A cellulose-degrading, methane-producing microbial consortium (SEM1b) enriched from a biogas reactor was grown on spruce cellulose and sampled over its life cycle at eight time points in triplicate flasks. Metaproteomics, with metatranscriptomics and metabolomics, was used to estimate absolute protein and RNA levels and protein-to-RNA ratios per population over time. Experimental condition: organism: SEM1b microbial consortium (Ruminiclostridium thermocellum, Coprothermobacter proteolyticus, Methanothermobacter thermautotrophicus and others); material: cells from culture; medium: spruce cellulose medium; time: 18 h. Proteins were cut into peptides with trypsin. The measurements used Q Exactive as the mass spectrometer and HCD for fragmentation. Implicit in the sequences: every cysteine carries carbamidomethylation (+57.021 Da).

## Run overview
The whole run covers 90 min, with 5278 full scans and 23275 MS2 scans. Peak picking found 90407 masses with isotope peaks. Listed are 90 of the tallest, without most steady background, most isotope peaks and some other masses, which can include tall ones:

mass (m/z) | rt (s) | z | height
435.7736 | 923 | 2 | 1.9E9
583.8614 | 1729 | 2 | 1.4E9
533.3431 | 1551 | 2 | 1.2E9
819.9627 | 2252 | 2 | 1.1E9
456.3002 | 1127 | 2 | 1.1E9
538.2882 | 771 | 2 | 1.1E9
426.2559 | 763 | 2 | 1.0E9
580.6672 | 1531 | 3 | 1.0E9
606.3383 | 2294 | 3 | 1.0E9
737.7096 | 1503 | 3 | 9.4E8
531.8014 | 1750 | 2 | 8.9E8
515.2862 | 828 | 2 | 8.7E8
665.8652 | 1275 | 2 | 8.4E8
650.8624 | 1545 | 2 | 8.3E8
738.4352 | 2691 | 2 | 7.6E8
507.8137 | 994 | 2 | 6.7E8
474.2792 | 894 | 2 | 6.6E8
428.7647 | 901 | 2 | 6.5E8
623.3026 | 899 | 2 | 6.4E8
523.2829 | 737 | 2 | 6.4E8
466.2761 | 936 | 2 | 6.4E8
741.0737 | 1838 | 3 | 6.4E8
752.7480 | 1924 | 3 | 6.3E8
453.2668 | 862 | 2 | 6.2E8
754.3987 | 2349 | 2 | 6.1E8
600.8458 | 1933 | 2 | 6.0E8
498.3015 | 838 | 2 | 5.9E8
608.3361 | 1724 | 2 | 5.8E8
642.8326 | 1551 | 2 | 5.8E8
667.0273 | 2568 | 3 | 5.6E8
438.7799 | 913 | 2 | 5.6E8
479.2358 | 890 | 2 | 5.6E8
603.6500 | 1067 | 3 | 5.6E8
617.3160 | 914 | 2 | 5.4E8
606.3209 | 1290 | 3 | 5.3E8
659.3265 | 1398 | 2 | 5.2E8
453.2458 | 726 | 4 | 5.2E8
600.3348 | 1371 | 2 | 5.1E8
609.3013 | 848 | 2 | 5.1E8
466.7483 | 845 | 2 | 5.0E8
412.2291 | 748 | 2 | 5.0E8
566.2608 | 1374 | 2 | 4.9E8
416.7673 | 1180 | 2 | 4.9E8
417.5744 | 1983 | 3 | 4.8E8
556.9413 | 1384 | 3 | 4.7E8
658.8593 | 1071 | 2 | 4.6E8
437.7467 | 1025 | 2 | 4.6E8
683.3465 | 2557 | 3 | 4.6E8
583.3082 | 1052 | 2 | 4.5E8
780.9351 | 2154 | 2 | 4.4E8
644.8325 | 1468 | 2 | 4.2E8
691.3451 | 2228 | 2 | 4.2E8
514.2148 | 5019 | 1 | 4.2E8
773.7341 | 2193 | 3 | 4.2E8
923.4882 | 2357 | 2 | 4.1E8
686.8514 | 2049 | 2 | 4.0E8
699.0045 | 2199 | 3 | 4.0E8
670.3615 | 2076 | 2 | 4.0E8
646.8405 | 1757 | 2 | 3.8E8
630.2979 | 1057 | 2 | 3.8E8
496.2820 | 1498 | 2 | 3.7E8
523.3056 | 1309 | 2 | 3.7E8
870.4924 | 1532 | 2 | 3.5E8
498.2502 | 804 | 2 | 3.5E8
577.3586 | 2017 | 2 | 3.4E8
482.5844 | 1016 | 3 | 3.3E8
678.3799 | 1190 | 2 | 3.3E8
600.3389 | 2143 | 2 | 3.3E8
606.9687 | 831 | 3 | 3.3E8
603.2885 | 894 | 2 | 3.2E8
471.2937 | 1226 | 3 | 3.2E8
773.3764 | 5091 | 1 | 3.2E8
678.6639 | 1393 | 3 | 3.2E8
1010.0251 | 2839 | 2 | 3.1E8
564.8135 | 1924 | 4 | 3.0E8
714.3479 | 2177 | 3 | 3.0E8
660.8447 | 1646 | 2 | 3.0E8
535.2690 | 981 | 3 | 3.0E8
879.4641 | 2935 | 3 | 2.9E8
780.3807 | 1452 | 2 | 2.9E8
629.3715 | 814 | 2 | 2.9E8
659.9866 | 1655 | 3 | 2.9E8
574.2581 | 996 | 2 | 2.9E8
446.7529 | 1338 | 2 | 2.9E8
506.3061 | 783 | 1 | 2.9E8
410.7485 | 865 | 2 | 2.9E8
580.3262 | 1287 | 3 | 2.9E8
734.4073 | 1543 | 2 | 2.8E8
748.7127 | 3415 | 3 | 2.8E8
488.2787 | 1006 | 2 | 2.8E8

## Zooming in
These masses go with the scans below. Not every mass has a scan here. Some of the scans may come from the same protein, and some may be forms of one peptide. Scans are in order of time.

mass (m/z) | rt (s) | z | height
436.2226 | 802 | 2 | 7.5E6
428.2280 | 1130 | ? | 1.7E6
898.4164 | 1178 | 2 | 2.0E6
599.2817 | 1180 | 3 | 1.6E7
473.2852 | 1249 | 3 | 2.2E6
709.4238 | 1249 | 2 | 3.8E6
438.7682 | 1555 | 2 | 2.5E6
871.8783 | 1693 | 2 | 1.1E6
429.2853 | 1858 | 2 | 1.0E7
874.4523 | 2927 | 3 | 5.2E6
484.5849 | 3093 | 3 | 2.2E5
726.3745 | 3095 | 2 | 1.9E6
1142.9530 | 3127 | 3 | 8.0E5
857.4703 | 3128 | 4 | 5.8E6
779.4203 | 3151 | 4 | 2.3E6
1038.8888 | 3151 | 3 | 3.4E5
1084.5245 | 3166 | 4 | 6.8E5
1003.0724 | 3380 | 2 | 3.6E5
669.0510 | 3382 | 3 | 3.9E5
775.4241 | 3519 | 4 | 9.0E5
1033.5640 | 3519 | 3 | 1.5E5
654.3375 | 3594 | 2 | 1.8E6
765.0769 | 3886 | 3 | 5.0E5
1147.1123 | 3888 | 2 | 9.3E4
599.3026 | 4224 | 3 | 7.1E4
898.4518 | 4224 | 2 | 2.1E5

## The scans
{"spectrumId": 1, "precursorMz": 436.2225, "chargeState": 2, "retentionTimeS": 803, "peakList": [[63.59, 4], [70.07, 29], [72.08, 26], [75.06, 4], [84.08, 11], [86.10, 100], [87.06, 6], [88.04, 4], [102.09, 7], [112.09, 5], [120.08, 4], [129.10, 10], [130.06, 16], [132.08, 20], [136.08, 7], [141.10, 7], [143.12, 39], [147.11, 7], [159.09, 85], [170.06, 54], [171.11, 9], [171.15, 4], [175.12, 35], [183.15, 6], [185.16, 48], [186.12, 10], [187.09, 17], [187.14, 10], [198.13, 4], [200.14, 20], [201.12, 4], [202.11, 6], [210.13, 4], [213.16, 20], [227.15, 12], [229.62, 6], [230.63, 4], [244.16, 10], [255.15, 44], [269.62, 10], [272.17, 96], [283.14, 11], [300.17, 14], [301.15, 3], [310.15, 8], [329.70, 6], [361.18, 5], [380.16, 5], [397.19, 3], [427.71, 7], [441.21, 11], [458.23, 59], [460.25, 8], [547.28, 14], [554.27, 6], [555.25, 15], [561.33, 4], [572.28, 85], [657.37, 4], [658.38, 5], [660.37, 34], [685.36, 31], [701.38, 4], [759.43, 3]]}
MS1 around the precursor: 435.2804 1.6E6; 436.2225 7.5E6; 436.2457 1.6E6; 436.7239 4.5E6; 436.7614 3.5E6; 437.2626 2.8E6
Matched peaks:
- 175.12: y(1) +R
- 361.18: y(3) +GE
- 458.23: y(4) +P
- 229.62: y(4)++
- 572.28: y(5) +N
- 685.36: y(6) +I
- 300.17: b(2) +WI
- 441.21: y(4)-NH3
- 554.27: y(5)-H2O
- 555.25: y(5)-NH3
- 397.19: b(3)-NH3
- 272.17: a(2)
- 427.71: p-NH3++
- 70.07: immonium P
- 86.10: immonium L/I
- 87.06: immonium N
- 112.09: immonium R-NH3
- 159.09: immonium W
Proposed peptides:
#1 WINPGER	99%

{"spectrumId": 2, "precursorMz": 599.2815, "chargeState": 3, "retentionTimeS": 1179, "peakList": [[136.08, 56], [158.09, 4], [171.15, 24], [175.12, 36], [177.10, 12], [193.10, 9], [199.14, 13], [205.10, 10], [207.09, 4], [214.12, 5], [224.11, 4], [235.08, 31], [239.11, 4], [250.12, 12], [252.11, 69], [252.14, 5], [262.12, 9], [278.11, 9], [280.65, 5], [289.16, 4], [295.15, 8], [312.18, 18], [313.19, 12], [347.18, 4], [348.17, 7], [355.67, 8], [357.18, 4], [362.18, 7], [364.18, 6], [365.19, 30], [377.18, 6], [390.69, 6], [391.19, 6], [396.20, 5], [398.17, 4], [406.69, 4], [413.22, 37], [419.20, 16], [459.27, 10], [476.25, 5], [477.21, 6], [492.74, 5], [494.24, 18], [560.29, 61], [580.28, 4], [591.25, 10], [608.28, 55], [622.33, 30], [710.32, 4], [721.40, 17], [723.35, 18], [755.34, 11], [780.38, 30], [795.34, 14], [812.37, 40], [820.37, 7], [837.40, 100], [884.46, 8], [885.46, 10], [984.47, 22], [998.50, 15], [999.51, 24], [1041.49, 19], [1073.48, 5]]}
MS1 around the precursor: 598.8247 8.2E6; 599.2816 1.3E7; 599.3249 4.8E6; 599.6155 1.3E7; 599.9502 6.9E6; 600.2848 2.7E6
Matched peaks:
- 175.12: y(1) +R
- 312.18: y(2) +H
- 413.22: y(3) +T
- 560.29: y(4) +F
- 280.65: y(4)++
- 723.35: y(5) +Y
- 362.18: y(5)++
- 780.38: y(6) +G
- 390.69: y(6)++
- 837.40: y(7) +G
- 419.20: y(7)++
- 984.47: y(8) +F
- 492.74: y(8)++
- 1041.49: y(9) +G
- 252.11: b(2) +NH
- 365.19: b(3) +I
- 494.24: b(4) +E
- 608.28: b(5) +N
- 755.34: b(6) +F
- 812.37: b(7) +G
- 406.69: b(7)++
- 1073.48: b(10) +FGG
- 158.09: y(1)-NH3
- 295.15: y(2)-NH3
- 396.20: y(3)-NH3
- 820.37: y(7)-NH3
- 235.08: b(2)-NH3
- 347.18: b(3)-H2O
- 348.17: b(3)-NH3
- 477.21: b(4)-NH3
- 591.25: b(5)-NH3
- 795.34: b(7)-NH3
- 398.17: b(7)-NH3++
- 224.11: a(2)
- 580.28: a(5)
- 177.10: int. FG-CO
- 205.10: int. FG
- 239.11: int. TH
- 262.12: int. NF
- 278.11: int. GGY
- 357.18: int. IEN
- 136.08: immonium Y
Proposed peptides:
#1 NHIENFGFGGYFTHR	99%
Apparently also in the isolation window: VVNYVYGLGGR, 2+, precursor 598.82. Ions: b(2) 199.14, y(3) 289.16, b(3) 313.19, y(5) 459.27, b(4) 476.25, y(6) 622.33, y(7) 721.40, y(8) 884.46, y(9) 998.50

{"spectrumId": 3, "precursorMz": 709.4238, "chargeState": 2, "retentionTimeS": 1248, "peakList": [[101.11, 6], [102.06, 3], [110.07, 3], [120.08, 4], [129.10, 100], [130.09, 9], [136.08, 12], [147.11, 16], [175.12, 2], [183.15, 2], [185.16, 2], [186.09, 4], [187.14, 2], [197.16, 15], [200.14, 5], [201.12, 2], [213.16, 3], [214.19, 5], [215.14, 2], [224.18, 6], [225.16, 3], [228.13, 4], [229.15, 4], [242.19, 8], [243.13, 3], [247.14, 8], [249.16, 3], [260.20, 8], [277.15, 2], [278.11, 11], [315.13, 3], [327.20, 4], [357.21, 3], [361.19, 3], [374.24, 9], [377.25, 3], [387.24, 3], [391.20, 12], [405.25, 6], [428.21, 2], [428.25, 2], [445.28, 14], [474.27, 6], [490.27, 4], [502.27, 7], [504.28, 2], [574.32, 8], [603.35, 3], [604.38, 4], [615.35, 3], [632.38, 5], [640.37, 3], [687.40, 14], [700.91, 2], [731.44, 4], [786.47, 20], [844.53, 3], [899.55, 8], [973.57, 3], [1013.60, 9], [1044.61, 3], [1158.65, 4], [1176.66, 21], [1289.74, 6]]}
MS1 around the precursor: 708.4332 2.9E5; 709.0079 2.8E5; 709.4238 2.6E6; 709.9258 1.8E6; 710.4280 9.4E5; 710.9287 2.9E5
Matched peaks:
- 147.11: y(1) +K
- 260.20: y(2) +L
- 374.24: y(3) +N
- 445.28: y(4) +A
- 574.32: y(5) +E
- 687.40: y(6) +L
- 786.47: y(7) +V
- 899.55: y(8) +I
- 1013.60: y(9) +N
- 1176.66: y(10) +Y
- 1289.74: y(11) +I
- 242.19: b(2) +KI
- 405.25: b(3) +Y
- 632.38: b(5) +NI
- 731.44: b(6) +V
- 844.53: b(7) +L
- 973.57: b(8) +E
- 1044.61: b(9) +A
- 1158.65: b(10) +N
- 129.10: y(1)-H2O
- 130.09: y(1)-NH3
- 357.21: y(3)-NH3
- 428.25: y(4)-NH3
- 224.18: b(2)-H2O
- 225.16: b(2)-NH3
- 387.24: b(3)-H2O
- 502.27: b(4)-NH3
- 615.35: b(5)-NH3
- 101.11: a(1)
- 214.19: a(2)
- 377.25: a(3)
- 604.38: a(5)
- 700.91: p-NH3++
- 185.16: int. IV-CO
- 186.09: int. AN
- 200.14: int. NI-CO
- 213.16: int. IV
- 215.14: int. LE-CO
- 228.13: int. NI
- 243.13: int. LE
- 249.16: int. IY-CO
- 277.15: int. IY
- 278.11: int. YN
- 315.13: int. EAN
- 327.20: int. NIV
- 391.20: int. IYN
- 428.21: int. LEAN
- 490.27: int. YNIV
- 504.28: int. IYNI
- 102.06: immonium E
- 136.08: immonium Y
Proposed peptides:
#1 KIYNIVLEANLK	99%

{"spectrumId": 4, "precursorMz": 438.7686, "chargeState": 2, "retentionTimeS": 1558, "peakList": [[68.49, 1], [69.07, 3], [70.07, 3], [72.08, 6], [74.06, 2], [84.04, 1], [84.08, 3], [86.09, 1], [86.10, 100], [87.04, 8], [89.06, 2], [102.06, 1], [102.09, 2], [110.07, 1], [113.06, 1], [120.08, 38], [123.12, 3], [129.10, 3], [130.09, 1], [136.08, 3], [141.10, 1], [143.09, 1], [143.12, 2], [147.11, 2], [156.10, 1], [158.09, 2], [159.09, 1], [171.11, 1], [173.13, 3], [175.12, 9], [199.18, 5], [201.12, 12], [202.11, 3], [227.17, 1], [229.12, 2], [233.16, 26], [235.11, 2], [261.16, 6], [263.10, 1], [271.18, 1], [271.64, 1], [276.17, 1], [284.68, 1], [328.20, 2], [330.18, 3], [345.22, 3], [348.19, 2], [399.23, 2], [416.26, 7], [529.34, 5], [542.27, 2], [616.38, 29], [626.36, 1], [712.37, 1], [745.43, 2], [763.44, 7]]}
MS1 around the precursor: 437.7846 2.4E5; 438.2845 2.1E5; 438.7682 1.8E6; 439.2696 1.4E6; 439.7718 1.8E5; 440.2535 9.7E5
Matched peaks:
- 175.12: y(1) +R
- 345.22: y(3) +GL
- 416.26: y(4) +A
- 529.34: y(5) +L
- 616.38: y(6) +S
- 763.44: y(7) +F
- 261.16: b(2) +IF
- 348.19: b(3) +S
- 158.09: y(1)-NH3
- 271.18: y(2)-NH3
- 328.20: y(3)-NH3
- 399.23: y(4)-NH3
- 745.43: y(7)-H2O
- 330.18: b(3)-H2O
- 233.16: a(2)
- 143.12: int. GL-CO
- 171.11: int. GL
- 173.13: int. SL-CO
- 201.12: int. SL
- 235.11: int. FS
- 86.10: immonium L/I
- 120.08: immonium F
Proposed peptides:
#1 IFSLAGLR	99%

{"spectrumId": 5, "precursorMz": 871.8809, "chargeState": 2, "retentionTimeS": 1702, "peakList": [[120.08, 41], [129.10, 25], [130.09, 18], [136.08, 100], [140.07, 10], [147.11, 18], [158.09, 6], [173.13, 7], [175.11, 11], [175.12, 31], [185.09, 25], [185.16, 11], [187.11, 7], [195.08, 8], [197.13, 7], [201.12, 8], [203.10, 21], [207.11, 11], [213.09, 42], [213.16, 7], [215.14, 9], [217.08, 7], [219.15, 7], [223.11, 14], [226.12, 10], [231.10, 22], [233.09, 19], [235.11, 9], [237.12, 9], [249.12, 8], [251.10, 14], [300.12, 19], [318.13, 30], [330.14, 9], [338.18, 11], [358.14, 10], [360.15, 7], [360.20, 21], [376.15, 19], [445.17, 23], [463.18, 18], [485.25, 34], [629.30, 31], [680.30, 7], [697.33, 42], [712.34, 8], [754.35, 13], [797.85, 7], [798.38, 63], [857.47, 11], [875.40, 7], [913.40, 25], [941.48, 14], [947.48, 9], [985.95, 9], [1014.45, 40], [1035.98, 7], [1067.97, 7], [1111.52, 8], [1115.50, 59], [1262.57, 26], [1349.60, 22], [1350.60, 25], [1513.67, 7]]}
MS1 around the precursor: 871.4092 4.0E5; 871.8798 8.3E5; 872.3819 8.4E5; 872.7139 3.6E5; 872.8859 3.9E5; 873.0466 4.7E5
Matched peaks:
- 175.12: y(1) +R
- 338.18: y(2) +Y
- 485.25: y(3) +F
- 697.33: y(5) +PD
- 798.38: y(6) +T
- 913.40: y(7) +D
- 1014.45: y(8) +T
- 1115.50: y(9) +T
- 1262.57: y(10) +F
- 1349.60: y(11) +S
- 231.10: b(2) +ET
- 158.09: y(1)-NH3
- 680.30: y(5)-NH3
- 213.09: b(2)-H2O
- 376.15: b(3)-H2O
- 463.18: b(4)-H2O
- 203.10: a(2)
- 207.11: int. SF-CO
- 217.08: int. TD
- 223.11: int. YS-CO
- 233.09: int. YS-H2O
- 235.11: int. SF
- 249.12: int. FT
- 251.10: int. YS
- 300.12: int. TTD-H2O
- 318.13: int. TTD
- 360.15: int. PDF
- 120.08: immonium F
- 136.08: immonium Y
- 1350.60: y(11) 13C
Proposed peptides:
#1 ETYSFTTDTPDFYR	99%

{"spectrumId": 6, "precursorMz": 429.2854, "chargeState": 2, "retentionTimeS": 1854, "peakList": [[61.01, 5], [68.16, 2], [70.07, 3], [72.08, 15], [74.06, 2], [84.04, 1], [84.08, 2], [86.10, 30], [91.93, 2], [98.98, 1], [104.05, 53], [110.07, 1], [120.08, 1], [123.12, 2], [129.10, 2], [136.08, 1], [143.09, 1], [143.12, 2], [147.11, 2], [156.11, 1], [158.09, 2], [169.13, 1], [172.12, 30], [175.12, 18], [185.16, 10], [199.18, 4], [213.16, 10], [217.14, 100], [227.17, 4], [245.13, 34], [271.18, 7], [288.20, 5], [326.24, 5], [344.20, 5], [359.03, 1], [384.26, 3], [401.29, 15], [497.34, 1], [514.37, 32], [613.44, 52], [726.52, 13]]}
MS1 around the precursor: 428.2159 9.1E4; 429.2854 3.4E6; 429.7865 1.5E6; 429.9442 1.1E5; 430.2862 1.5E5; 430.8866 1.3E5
Matched peaks:
- 175.12: y(1) +R
- 288.20: y(2) +I
- 401.29: y(3) +L
- 514.37: y(4) +L
- 613.44: y(5) +V
- 726.52: y(6) +L
- 245.13: b(2) +ML
- 344.20: b(3) +V
- 158.09: y(1)-NH3
- 271.18: y(2)-NH3
- 384.26: y(3)-NH3
- 497.34: y(4)-NH3
- 217.14: a(2)
- 185.16: int. LV-CO
- 199.18: int. LL-CO
- 213.16: int. LV
- 227.17: int. LL
- 326.24: int. LVL
- 72.08: immonium V
- 86.10: immonium L/I
- 104.05: immonium M
Proposed peptides:
#1 MLVLLIR	99%

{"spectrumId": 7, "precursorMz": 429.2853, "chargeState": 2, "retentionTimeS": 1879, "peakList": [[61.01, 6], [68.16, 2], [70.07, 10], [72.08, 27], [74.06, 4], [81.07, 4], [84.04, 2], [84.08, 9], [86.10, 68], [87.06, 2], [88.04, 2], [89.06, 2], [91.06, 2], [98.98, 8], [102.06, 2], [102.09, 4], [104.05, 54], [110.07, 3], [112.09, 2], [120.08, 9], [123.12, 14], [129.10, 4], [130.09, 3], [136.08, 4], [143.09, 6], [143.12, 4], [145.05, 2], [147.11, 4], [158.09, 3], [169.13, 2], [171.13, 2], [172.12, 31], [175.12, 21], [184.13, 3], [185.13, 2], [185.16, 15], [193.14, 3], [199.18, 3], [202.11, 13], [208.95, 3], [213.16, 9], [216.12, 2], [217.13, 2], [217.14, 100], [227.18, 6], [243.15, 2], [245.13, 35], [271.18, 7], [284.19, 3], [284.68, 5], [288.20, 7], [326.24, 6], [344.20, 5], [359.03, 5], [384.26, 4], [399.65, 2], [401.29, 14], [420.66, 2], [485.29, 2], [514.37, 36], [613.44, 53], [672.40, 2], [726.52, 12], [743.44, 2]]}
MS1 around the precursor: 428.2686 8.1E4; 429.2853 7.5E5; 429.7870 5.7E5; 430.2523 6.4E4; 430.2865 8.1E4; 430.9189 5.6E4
Same precursor as scan 6 and at about the same time. Shared peaks include scan 6's b(2), b(3), y(1), y(2), y(3), y(4), y(5) and y(6).
Matched peaks:
- 175.12: y(1) +R
- 288.20: y(2) +I
- 401.29: y(3) +L
- 514.37: y(4) +L
- 613.44: y(5) +V
- 726.52: y(6) +L
- 245.13: b(2) +ML
- 344.20: b(3) +V
- 158.09: y(1)-NH3
- 271.18: y(2)-NH3
- 384.26: y(3)-NH3
- 217.14: a(2)
- 185.16: int. LV-CO
- 199.18: int. LL-CO
- 213.16: int. LV
- 227.18: int. LL
- 326.24: int. LVL
- 72.08: immonium V
- 86.10: immonium L/I
- 104.05: immonium M
- 112.09: immonium R-NH3
Proposed peptides:
#1 MLVLLIR	99%

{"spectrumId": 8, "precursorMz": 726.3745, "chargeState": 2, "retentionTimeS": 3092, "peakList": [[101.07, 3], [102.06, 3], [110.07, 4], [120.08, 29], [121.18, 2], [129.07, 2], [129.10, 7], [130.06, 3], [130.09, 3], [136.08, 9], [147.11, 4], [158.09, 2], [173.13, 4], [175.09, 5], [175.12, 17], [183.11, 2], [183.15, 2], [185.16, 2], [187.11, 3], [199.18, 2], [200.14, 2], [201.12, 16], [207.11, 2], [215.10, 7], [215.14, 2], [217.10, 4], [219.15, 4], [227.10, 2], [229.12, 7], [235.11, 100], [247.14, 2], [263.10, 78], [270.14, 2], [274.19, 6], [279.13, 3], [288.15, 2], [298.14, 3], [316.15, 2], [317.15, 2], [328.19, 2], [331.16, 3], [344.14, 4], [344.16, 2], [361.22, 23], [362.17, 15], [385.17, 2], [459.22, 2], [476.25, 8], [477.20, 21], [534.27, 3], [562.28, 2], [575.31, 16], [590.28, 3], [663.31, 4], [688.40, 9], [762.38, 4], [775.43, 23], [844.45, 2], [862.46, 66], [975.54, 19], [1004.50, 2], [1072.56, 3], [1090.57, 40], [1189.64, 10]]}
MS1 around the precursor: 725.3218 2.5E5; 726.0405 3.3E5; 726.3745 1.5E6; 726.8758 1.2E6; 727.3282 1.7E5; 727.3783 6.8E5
Matched peaks:
- 175.12: y(1) +R
- 274.19: y(2) +V
- 361.22: y(3) +S
- 476.25: y(4) +D
- 575.31: y(5) +V
- 688.40: y(6) +I
- 775.43: y(7) +S
- 862.46: y(8) +S
- 975.54: y(9) +I
- 1090.57: y(10) +D
- 1189.64: y(11) +V
- 263.10: b(2) +DF
- 362.17: b(3) +V
- 477.20: b(4) +D
- 590.28: b(5) +I
- 158.09: y(1)-NH3
- 459.22: y(4)-NH3
- 844.45: y(8)-H2O
- 1072.56: y(10)-H2O
- 344.16: b(3)-H2O
- 235.11: a(2)
- 562.28: a(5)
- 173.13: int. IS-CO
- 183.11: int. IS-H2O
- 187.11: int. SV
- 201.12: int. IS
- 215.10: int. VD
- 219.15: int. FV-CO
- 229.12: int. DI
- 247.14: int. FV
- 270.14: int. ISS-H2O
- 288.15: int. ISS
- 298.14: int. DIS-H2O
- 316.15: int. DIS
- 328.19: int. VDI
- 120.08: immonium F
Proposed peptides:
#1 DFVDISSIVDSVR	99%

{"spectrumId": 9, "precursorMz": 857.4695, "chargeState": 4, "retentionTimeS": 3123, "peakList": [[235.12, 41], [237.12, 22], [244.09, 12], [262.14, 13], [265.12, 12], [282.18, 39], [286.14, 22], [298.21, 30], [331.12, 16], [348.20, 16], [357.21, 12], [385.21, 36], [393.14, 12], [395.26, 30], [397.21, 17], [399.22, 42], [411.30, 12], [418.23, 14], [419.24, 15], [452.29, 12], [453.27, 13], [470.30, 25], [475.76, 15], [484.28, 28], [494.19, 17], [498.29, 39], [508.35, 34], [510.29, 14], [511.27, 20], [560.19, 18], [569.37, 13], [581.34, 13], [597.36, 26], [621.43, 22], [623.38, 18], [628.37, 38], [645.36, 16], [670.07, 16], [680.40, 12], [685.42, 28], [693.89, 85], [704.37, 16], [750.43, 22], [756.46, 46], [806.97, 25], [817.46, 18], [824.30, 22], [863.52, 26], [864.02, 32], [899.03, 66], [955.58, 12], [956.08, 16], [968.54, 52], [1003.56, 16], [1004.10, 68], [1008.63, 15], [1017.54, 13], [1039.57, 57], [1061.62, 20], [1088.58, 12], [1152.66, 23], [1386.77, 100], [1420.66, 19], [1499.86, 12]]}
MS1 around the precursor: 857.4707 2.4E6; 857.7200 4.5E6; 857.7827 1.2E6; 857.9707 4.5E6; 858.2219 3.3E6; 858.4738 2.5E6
Matched peaks:
- 262.14: y(2) +DK
- 418.23: y(4) +GV
- 628.37: y(6) +PL
- 756.46: y(7) +K
- 968.54: y(9) +PD
- 1039.57: y(10) +A
- 1152.66: y(11) +I
- 645.36: y(12)++ +H
- 1386.77: y(13) +P
- 693.89: y(13)++
- 1499.86: y(14) +L
- 750.43: y(14)++
- 806.97: y(15)++ +L
- 863.52: y(16)++ +L
- 899.03: y(17)++ +A
- 955.58: y(18)++ +I
- 1004.10: y(19)++ +P
- 1061.62: y(20)++ +D
- 399.22: b(4)
- 498.29: b(5) +V
- 597.36: b(6) +V
- 1420.66: b(13)
- 680.40: b(7)-H2O
- 470.30: a(5)
- 569.37: a(6)
- 235.12: int. PH
- 237.12: int. TY-CO
- 244.09: int. QD
- 265.12: int. TY
- 282.18: int. PIA
- 286.14: int. GLD
- 298.21: int. IAL
- 331.12: int. DSQ
- 348.20: int. LPH
- 385.21: int. GLDV
- 393.14: int. YND
- 395.26: int. PIAL
- 397.21: int. DPIA
- 411.30: int. IALL
- 419.24: int. PHIA
- 494.19: int. TYND
- 508.35: int. PIALL
- 621.43: int. PIALLL
- 864.02: y(16)++ 13C
- 956.08: y(18)++ 13C
Proposed peptides:
#1 LGLDVVTYNDSQDPIALLLPHIAPDKPLGVDK	99%

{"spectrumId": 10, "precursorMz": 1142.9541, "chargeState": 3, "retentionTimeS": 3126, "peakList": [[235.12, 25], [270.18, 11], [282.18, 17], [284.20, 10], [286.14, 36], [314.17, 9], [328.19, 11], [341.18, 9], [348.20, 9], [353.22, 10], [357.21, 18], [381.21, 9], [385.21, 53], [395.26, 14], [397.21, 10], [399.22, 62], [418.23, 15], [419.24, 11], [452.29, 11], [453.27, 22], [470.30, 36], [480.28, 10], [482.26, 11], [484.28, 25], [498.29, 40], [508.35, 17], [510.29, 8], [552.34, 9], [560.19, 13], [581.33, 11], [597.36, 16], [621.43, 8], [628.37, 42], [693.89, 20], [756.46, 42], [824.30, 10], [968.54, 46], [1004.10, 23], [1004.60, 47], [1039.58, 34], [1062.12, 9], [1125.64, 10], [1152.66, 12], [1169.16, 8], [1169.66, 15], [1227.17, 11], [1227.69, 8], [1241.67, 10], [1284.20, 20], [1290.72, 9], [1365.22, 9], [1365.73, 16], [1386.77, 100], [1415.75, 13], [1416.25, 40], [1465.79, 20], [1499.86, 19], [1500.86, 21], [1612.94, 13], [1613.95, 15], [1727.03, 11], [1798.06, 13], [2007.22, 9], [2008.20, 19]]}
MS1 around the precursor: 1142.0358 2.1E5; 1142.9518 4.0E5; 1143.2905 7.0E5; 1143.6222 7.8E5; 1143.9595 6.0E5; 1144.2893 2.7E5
The same neutral mass as scan 9, at another charge and at about the same time. Shared peaks include scan 9's y(7), y(9), y(10), y(11), y(13), y(13)++, y(14) and y(19)++.
Matched peaks:
- 418.23: y(4)
- 628.37: y(6) +PL
- 756.46: y(7) +K
- 968.54: y(9) +PD
- 1039.58: y(10) +A
- 1152.66: y(11) +I
- 1386.77: y(13) +PH
- 693.89: y(13)++
- 1499.86: y(14) +L
- 1612.94: y(15) +L
- 1004.10: y(19)++
- 1125.64: y(21)++ +QD
- 1169.16: y(22)++ +S
- 1365.22: y(25)++ +YND
- 1415.75: y(26)++ +T
- 284.20: b(3) +LGL
- 399.22: b(4) +D
- 498.29: b(5) +V
- 597.36: b(6) +V
- 381.21: b(4)-H2O
- 480.28: b(5)-H2O
- 470.30: a(5)
- 235.12: int. PH
- 270.18: int. LGV
- 282.18: int. PIA
- 286.14: int. GLD
- 314.17: int. DVV
- 328.19: int. LDV
- 341.18: int. PDK
- 348.20: int. LPH
- 385.21: int. GLDV
- 395.26: int. PIAL
- 397.21: int. DPIA
- 419.24: int. PHIA
- 482.26: int. PLGVD
- 508.35: int. PIALL
- 621.43: int. PIALLL
- 1004.60: y(19)++ 13C
- 1169.66: y(22)++ 13C
- 1416.25: y(26)++ 13C
- 1500.86: y(14) 13C
- 1613.95: y(15) 13C
Proposed peptides:
#1 LGLDVVTYNDSQDPIALLLPHIAPDKPLGVDK	99%

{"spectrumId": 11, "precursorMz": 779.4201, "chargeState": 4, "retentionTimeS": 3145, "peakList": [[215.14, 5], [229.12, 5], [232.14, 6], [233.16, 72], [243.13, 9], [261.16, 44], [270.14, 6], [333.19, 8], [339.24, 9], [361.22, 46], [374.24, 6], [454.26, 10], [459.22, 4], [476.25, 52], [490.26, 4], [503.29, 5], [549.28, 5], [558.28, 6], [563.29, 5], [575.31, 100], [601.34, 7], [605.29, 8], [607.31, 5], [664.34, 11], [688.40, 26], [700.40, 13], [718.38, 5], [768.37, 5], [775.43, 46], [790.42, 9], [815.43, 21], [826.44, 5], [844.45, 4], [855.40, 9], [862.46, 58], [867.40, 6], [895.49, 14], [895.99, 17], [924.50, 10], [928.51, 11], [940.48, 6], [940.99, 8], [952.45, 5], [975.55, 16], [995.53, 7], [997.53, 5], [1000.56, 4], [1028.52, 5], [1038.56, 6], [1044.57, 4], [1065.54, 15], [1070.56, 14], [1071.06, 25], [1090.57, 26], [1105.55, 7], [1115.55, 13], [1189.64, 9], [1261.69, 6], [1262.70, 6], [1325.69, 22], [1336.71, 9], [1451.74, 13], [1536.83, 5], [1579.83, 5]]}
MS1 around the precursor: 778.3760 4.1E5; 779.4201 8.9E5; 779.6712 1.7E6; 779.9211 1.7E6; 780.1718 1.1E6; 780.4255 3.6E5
Relative to scan 8, the neutral mass is about 1662.92 Da heavier. Recurring here: that scan's y(4), y(5), y(6), y(7), y(8), y(9), y(10) and y(11).
Matched peaks:
- 361.22: y(3) +SVR
- 476.25: y(4) +D
- 575.31: y(5) +V
- 688.40: y(6) +I
- 775.43: y(7) +S
- 862.46: y(8) +S
- 975.55: y(9) +I
- 1090.57: y(10) +D
- 1189.64: y(11) +V
- 1336.71: y(12) +F
- 1451.74: y(13) +D
- 1579.83: y(14) +K
- 790.42: y(14)++
- 895.49: y(16)++ +PI
- 1000.56: y(18)++ +PI
- 261.16: b(2) +FL
- 374.24: b(3) +I
- 503.29: b(4) +E
- 1028.52: b(8)
- 1115.55: b(9) +S
- 558.28: b(9)++
- 1325.69: b(11) +PI
- 1070.56: b(18)++
- 459.22: y(4)-NH3
- 844.45: y(8)-H2O
- 549.28: b(9)-H2O++
- 1261.69: b(11)-CH4SO
- 233.16: a(2)
- 215.14: int. IE-CO
- 229.12: int. DI
- 243.13: int. IE
- 339.24: int. PIK
- 454.26: int. PIKD
- 490.26: int. KDFV
- 601.34: int. PIKDF
- 700.40: int. PIKDFV
- 895.99: y(16)++ 13C
- 1071.06: b(18)++ 13C
- 1262.70: b(11)-CH4SO 13C
Proposed peptides:
#1 FLIELM[Oxidation]HQSPIPIKDFVDISSIVDSVR	99%

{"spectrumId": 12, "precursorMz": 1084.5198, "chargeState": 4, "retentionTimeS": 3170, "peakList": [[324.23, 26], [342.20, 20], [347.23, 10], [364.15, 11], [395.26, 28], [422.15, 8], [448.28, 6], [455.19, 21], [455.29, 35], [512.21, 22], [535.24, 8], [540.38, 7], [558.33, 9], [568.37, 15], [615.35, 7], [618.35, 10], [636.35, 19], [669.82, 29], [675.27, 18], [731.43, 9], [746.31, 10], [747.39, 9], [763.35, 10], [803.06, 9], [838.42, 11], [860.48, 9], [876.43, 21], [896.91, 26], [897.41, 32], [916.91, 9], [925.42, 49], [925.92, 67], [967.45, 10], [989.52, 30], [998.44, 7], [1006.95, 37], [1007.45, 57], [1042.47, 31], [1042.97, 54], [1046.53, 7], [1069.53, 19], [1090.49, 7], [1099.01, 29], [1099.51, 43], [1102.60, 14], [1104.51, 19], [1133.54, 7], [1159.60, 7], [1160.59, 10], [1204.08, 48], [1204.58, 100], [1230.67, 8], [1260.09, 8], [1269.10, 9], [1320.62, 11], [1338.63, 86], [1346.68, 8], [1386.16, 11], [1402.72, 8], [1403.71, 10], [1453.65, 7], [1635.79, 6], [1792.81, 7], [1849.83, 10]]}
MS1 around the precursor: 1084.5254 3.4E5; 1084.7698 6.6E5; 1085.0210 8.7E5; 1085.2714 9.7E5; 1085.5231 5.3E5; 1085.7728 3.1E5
Matched peaks:
- 347.23: y(3) +SLK
- 448.28: y(4) +T
- 636.35: y(6) +ST
- 838.42: y(8) +SD
- 967.45: y(9) +E
- 1104.51: y(10) +H
- 1338.63: y(12) +PH
- 669.82: y(12)++
- 1453.65: y(13) +D
- 1792.81: y(17)
- 896.91: y(17)++
- 1849.83: y(18) +G
- 925.42: y(18)++
- 1006.95: y(19)++ +Y
- 1042.47: y(20)++ +A
- 1099.01: y(21)++ +I
- 1204.08: y(23)++ +PI
- 803.06: y(23)+++
- 455.29: b(4)
- 568.37: b(5) +I
- 731.43: b(6) +Y
- 860.48: b(7) +E
- 989.52: b(8) +E
- 1102.60: b(9) +L
- 1230.67: b(11) +GA
- 1402.72: b(13) +DG
- 618.35: y(6)-H2O
- 1320.62: y(12)-H2O
- 916.91: y(18)-NH3++
- 998.44: y(19)-NH3++
- 1090.49: y(21)-NH3++
- 1260.09: y(24)-NH3++
- 540.38: a(5)
- 324.23: int. PII
- 342.20: int. LLD
- 364.15: int. SFE
- 395.26: int. PIIA
- 422.15: int. YEE
- 455.19: int. PNGAD
- 535.24: int. IYEE
- 558.33: int. PIIAY
- 615.35: int. PIIAYG
- 897.41: y(17)++ 13C
- 925.92: y(18)++ 13C
- 1007.45: y(19)++ 13C
- 1042.97: y(20)++ 13C
- 1099.51: y(21)++ 13C
- 1204.58: y(23)++ 13C
- 1403.71: b(13) 13C
Proposed peptides:
#1 LLLDIYEELGADGYSFEPIIAYGPNGADPHHESDSTTSLK	98%

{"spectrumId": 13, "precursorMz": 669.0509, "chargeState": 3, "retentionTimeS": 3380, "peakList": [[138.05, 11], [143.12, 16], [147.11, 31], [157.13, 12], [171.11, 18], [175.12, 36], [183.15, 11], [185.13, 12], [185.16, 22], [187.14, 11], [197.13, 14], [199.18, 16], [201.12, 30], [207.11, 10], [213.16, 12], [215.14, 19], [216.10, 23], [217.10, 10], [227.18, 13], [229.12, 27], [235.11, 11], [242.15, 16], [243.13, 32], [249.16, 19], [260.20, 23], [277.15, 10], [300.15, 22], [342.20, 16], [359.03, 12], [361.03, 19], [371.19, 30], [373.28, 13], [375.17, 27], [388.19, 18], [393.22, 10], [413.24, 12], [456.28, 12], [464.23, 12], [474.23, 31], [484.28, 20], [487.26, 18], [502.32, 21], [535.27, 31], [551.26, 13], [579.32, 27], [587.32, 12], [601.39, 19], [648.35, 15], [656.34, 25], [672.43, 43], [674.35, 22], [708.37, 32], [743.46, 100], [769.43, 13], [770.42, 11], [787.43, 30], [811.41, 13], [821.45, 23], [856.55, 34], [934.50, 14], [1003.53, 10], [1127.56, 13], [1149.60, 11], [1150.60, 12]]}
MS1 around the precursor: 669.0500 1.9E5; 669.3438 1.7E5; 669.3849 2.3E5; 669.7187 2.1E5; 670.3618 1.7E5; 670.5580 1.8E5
Matched peaks:
- 147.11: y(1) +K
- 260.20: y(2) +L
- 373.28: y(3) +I
- 187.14: y(3)++
- 502.32: y(4) +E
- 601.39: y(5) +V
- 672.43: y(6) +A
- 743.46: y(7) +A
- 856.55: y(8) +I
- 587.32: b(5)
- 674.35: b(6) +S
- 787.43: b(7) +L
- 934.50: b(8) +F
- 1149.60: b(10) +SQ
- 656.34: b(6)-H2O
- 769.43: b(7)-H2O
- 1003.53: b(9)-H2O
- 183.15: a(2)
- 242.15: int. AAV
- 300.15: int. AVE
- 342.20: int. VEI
- 371.19: int. AAVE
- 375.17: int. PYN
- 413.24: int. AVEI
- 474.23: int. PYNV
- 1150.60: b(10) 13C
Proposed peptides:
#1 LPYNVSLFSQIAAVEILK	98%

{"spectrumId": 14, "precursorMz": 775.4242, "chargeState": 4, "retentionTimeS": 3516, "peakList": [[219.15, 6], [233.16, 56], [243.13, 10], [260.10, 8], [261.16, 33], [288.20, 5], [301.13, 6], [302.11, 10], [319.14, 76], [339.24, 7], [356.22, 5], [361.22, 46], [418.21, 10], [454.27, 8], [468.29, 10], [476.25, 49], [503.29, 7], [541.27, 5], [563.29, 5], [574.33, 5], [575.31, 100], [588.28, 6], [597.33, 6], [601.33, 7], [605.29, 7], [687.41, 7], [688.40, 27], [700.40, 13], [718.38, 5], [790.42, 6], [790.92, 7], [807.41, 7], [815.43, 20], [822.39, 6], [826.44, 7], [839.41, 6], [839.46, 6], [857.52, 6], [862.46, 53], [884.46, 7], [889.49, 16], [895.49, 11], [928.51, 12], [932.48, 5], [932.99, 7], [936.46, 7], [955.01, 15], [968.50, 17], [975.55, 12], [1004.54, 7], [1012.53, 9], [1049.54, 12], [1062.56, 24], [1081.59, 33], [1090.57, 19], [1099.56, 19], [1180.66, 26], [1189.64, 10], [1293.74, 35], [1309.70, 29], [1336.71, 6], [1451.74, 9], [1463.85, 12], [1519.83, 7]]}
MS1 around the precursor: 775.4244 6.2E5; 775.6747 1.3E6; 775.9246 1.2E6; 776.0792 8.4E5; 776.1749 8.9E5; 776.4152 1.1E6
Compared with scan 11, the neutral mass is about 15.98 Da lighter. The peaks in common include that scan's y(8), y(9), y(10), y(11), y(12), y(13), y(14)++ and y(16)++. Shifted by that mass, divided by the ion's charge: scan 11's b(8) to 1012.53, b(9) to 1099.56, b(11) to 1309.70, b(18)++ to 1062.56.
Matched peaks:
- 361.22: y(3) +SVR
- 476.25: y(4) +D
- 575.31: y(5) +V
- 688.40: y(6) +I
- 862.46: y(8) +SS
- 975.55: y(9) +I
- 1090.57: y(10) +D
- 1189.64: y(11) +V
- 1336.71: y(12) +F
- 1451.74: y(13) +D
- 790.42: y(14)++ +K
- 895.49: y(16)++ +PI
- 597.33: y(16)+++
- 261.16: b(2) +FL
- 503.29: b(4) +IE
- 884.46: b(7) +LMH
- 1012.53: b(8) +Q
- 1099.56: b(9) +S
- 1309.70: b(11) +PI
- 1519.83: b(13) +PI
- 1062.56: b(18)++
- 541.27: b(9)-H2O++
- 233.16: a(2)
- 243.13: int. IE
- 339.24: int. PIK
- 356.22: int. LIE
- 454.27: int. PIKD
- 601.33: int. PIKDF
- 700.40: int. PIKDFV
- 790.92: y(14)++ 13C
Proposed peptides:
#1 FLIELMHQSPIPIKDFVDISSIVDSVR	99%

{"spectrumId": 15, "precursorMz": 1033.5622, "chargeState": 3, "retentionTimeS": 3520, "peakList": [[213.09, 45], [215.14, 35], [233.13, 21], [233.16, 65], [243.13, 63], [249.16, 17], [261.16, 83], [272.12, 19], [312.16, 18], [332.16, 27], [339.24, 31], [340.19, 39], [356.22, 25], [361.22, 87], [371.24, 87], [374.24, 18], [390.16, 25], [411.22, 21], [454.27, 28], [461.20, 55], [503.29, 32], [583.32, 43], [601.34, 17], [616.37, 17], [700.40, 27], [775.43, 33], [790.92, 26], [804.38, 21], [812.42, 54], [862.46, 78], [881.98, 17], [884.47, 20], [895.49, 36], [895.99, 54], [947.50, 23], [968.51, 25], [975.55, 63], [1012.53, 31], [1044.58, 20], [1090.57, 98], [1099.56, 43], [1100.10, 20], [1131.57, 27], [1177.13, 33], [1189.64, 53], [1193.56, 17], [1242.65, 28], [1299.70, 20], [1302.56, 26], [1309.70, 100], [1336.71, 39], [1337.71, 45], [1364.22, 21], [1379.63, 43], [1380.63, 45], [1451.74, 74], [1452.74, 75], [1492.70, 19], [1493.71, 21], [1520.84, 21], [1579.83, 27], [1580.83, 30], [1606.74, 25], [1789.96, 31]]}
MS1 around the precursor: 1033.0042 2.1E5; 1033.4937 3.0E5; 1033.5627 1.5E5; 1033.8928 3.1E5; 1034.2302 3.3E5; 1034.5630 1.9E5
The same neutral mass as scan 14, at another charge and at about the same time. The peaks in common include scan 14's y(3), y(8), y(9), y(10), y(11), y(12), y(13) and y(16)++.
Matched peaks:
- 361.22: y(3) +SVR
- 775.43: y(7)
- 862.46: y(8) +S
- 975.55: y(9) +I
- 1090.57: y(10) +D
- 1189.64: y(11) +V
- 1336.71: y(12) +F
- 1451.74: y(13) +D
- 1579.83: y(14) +K
- 1789.96: y(16) +PI
- 895.49: y(16)++
- 261.16: b(2) +FL
- 374.24: b(3) +I
- 503.29: b(4) +E
- 616.37: b(5) +L
- 884.47: b(7) +MH
- 1012.53: b(8) +Q
- 1099.56: b(9) +S
- 1309.70: b(11) +PI
- 881.98: b(15)++
- 233.16: a(2)
- 215.14: int. IE-CO
- 243.13: int. IE
- 339.24: int. PIK
- 356.22: int. LIE
- 454.27: int. PIKD
- 601.34: int. PIKDF
- 700.40: int. PIKDFV
- 895.99: y(16)++ 13C
- 1337.71: y(12) 13C
- 1452.74: y(13) 13C
- 1580.83: y(14) 13C
Proposed peptides:
#1 FLIELMHQSPIPIKDFVDISSIVDSVR	99%

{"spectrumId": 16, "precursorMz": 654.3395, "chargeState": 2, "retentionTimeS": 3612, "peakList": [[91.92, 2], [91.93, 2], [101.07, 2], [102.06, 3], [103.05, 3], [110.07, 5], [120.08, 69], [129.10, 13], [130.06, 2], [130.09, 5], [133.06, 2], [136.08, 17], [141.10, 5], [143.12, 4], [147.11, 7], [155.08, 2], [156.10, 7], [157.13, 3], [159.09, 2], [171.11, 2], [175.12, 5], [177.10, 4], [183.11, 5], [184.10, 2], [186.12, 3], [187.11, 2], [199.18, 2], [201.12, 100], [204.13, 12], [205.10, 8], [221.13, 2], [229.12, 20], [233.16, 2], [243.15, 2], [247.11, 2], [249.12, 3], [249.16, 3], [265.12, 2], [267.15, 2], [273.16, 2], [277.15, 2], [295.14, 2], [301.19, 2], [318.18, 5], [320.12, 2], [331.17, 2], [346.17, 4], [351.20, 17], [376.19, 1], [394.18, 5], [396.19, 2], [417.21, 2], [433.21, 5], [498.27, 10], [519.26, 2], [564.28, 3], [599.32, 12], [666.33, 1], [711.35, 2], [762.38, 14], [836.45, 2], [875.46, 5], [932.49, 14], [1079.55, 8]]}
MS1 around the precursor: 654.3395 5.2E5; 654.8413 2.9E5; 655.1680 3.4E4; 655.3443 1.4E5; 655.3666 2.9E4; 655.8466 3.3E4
Matched peaks:
- 147.11: y(1) +K
- 204.13: y(2) +G
- 351.20: y(3) +F
- 498.27: y(4) +F
- 599.32: y(5) +T
- 762.38: y(6) +Y
- 875.46: y(7) +L
- 932.49: y(8) +G
- 1079.55: y(9) +F
- 229.12: b(2) +DI
- 376.19: b(3) +F
- 433.21: b(4) +G
- 129.10: y(1)-H2O
- 130.09: y(1)-NH3
- 186.12: y(2)-H2O
- 187.11: y(2)-NH3
- 201.12: a(2)
- 143.12: int. GL-CO
- 171.11: int. GL
- 177.10: int. FG-CO
- 205.10: int. FG
- 221.13: int. TF-CO
- 247.11: int. YT-H2O
- 249.12: int. TF
- 249.16: int. LY-CO
- 265.12: int. YT
- 267.15: int. FF-CO
- 277.15: int. LY
- 295.14: int. FF
- 318.18: int. IFG
- 396.19: int. TFF
- 120.08: immonium F
- 136.08: immonium Y
Proposed peptides:
#1 DIFGLYTFFGK	99%

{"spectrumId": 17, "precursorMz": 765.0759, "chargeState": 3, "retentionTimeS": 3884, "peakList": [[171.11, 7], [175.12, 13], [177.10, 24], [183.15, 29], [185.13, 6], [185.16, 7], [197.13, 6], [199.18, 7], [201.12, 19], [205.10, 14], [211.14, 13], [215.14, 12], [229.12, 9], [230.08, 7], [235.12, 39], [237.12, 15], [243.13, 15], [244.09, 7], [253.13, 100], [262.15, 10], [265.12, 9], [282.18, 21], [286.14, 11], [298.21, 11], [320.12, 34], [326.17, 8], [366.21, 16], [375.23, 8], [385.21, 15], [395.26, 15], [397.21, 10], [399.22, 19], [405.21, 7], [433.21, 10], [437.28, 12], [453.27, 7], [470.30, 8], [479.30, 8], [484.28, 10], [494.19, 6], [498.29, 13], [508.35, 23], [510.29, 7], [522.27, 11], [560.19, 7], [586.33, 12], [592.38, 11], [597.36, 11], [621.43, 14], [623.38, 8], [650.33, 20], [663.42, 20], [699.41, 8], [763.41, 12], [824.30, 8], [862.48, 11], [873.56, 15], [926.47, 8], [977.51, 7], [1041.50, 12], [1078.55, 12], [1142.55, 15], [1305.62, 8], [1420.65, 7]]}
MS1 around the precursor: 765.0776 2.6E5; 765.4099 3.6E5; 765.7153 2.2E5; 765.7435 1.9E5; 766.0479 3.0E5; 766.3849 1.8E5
Relative to scan 10, the neutral mass is about 1133.63 Da lighter. Shared peaks include that scan's b(4), b(5) and b(6). Moved by the same mass, divided by the ion's charge: scan 10's y(15) to 479.30 (y(4) here), y(19)++ to 437.28 (y(8)++ here).
Matched peaks:
- 253.13: y(2) +PH
- 366.21: y(3) +L
- 479.30: y(4) +L
- 592.38: y(5) +L
- 663.42: y(6) +A
- 873.56: y(8) +PI
- 437.28: y(8)++
- 171.11: b(2) +LG
- 399.22: b(4) +LD
- 498.29: b(5) +V
- 597.36: b(6) +V
- 1420.65: b(13)
- 235.12: y(2)-H2O
- 470.30: a(5)
- 282.18: int. PIA
- 286.14: int. GLD
- 298.21: int. IAL
- 326.17: int. DPI
- 385.21: int. GLDV
- 395.26: int. PIAL
- 397.21: int. DPIA
- 494.19: int. TYND
- 508.35: int. PIALL
- 621.43: int. PIALLL
Proposed peptides:
#1 LGLDVVTYNDSQDPIALLLPH	99%

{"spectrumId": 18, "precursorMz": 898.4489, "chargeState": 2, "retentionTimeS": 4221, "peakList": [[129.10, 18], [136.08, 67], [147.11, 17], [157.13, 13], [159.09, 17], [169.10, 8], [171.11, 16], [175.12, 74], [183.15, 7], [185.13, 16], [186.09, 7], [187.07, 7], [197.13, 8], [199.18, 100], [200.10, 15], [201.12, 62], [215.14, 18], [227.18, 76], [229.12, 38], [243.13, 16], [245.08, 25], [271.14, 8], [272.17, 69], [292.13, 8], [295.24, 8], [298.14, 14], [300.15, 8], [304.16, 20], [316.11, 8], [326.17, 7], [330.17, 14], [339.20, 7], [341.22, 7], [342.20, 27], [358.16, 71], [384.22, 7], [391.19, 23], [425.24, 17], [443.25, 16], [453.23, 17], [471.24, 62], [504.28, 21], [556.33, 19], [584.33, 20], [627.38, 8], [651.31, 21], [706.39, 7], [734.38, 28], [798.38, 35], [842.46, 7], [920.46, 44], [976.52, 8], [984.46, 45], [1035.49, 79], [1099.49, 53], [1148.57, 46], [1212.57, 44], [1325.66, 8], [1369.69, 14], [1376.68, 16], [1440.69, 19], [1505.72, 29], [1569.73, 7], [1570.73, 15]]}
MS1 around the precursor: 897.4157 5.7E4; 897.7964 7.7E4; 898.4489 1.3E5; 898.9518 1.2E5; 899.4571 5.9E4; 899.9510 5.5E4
Matched peaks:
- 175.12: y(1) +R
- 304.16: y(2) +E
- 391.19: y(3) +S
- 504.28: y(4) +L
- 651.31: y(5) +M[Oxidation]
- 798.38: y(6) +F
- 984.46: y(7) +W
- 1099.49: y(8) +D
- 1212.57: y(9) +L
- 1325.66: y(10) +L
- 1440.69: y(11) +D
- 1569.73: y(12) +E
- 227.18: b(2) +LL
- 471.24: b(4) +ED
- 584.33: b(5) +L
- 734.38: y(6)-CH4SO
- 920.46: y(7)-CH4SO
- 1035.49: y(8)-CH4SO
- 1148.57: y(9)-CH4SO
- 1376.68: y(11)-CH4SO
- 1505.72: y(12)-CH4SO
- 453.23: b(4)-H2O
- 199.18: a(2)
- 443.25: a(4)
- 556.33: a(5)
- 201.12: int. LS
- 215.14: int. LE-CO
- 229.12: int. DL
- 243.13: int. LE
- 245.08: int. ED
- 330.17: int. LSE
- 342.20: int. DLL
- 358.16: int. LED
- 159.09: immonium W
Proposed peptides:
#1 LLEDLLDWFM[Oxidation]LSER	99%

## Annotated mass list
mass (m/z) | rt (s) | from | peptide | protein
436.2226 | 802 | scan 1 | WINPGER | pepQ
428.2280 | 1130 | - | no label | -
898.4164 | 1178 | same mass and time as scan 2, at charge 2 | NHIENFGFGGYFTHR | pepQ
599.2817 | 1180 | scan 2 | NHIENFGFGGYFTHR | pepQ
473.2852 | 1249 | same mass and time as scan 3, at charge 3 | KIYNIVLEANLK | pepQ
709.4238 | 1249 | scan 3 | KIYNIVLEANLK | pepQ
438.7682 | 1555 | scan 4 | IFSLAGLR | hisC
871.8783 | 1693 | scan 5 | ETYSFTTDTPDFYR | MTH_792
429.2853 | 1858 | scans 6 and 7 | MLVLLIR | pepQ
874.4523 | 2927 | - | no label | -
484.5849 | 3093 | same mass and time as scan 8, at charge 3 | DFVDISSIVDSVR | pepQ
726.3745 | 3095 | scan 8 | DFVDISSIVDSVR | pepQ
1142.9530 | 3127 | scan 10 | LGLDVVTYNDSQDPIALLLPHIAPDKPLGVDK | pepQ
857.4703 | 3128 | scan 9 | LGLDVVTYNDSQDPIALLLPHIAPDKPLGVDK | pepQ
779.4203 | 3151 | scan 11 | FLIELM[Oxidation]HQSPIPIKDFVDISSIVDSVR | pepQ
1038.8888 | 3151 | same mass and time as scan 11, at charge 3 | FLIELM[Oxidation]HQSPIPIKDFVDISSIVDSVR | pepQ
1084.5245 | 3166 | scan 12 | LLLDIYEELGADGYSFEPIIAYGPNGADPHHESDSTTSLK | pepQ
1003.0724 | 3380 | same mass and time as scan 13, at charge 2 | LPYNVSLFSQIAAVEILK | hisC
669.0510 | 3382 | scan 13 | LPYNVSLFSQIAAVEILK | hisC
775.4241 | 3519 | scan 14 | FLIELMHQSPIPIKDFVDISSIVDSVR | pepQ
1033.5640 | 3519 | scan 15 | FLIELMHQSPIPIKDFVDISSIVDSVR | pepQ
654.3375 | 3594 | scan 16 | DIFGLYTFFGK | Mutator family transposase (L7VP39)
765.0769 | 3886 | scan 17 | LGLDVVTYNDSQDPIALLLPH | pepQ
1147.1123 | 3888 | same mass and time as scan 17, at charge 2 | LGLDVVTYNDSQDPIALLLPH | pepQ
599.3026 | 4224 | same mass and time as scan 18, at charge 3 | LLEDLLDWFM[Oxidation]LSER | Mutator family transposase (L7VP39)
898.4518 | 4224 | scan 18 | LLEDLLDWFM[Oxidation]LSER | Mutator family transposase (L7VP39)

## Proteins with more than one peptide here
- Scans 1, 2, 3, 6, 7, 8, 9, 10, 11, 12, 14, 15 and 17: 9 peptides of Proline dipeptidase (pepQ, B5Y692, Coprothermobacter proteolyticus). These scans cover residues 36-49, 68-99, 105-131, 172-211, 246-257 and 277-291 of its 361 residues.
- Scans 4 and 13: 2 peptides of Histidinol-phosphate aminotransferase (hisC, F4LW73, Tepidanaerobacter acetatoxydans). These scans cover residues 235-242 and 261-278 of its 373 residues.
- Scans 16 and 18: 2 peptides of Mutator family transposase (Cst_c03830, L7VP39, Thermoclostridium stercorarium). These scans cover residues 36-49 and 196-206 of its 408 residues.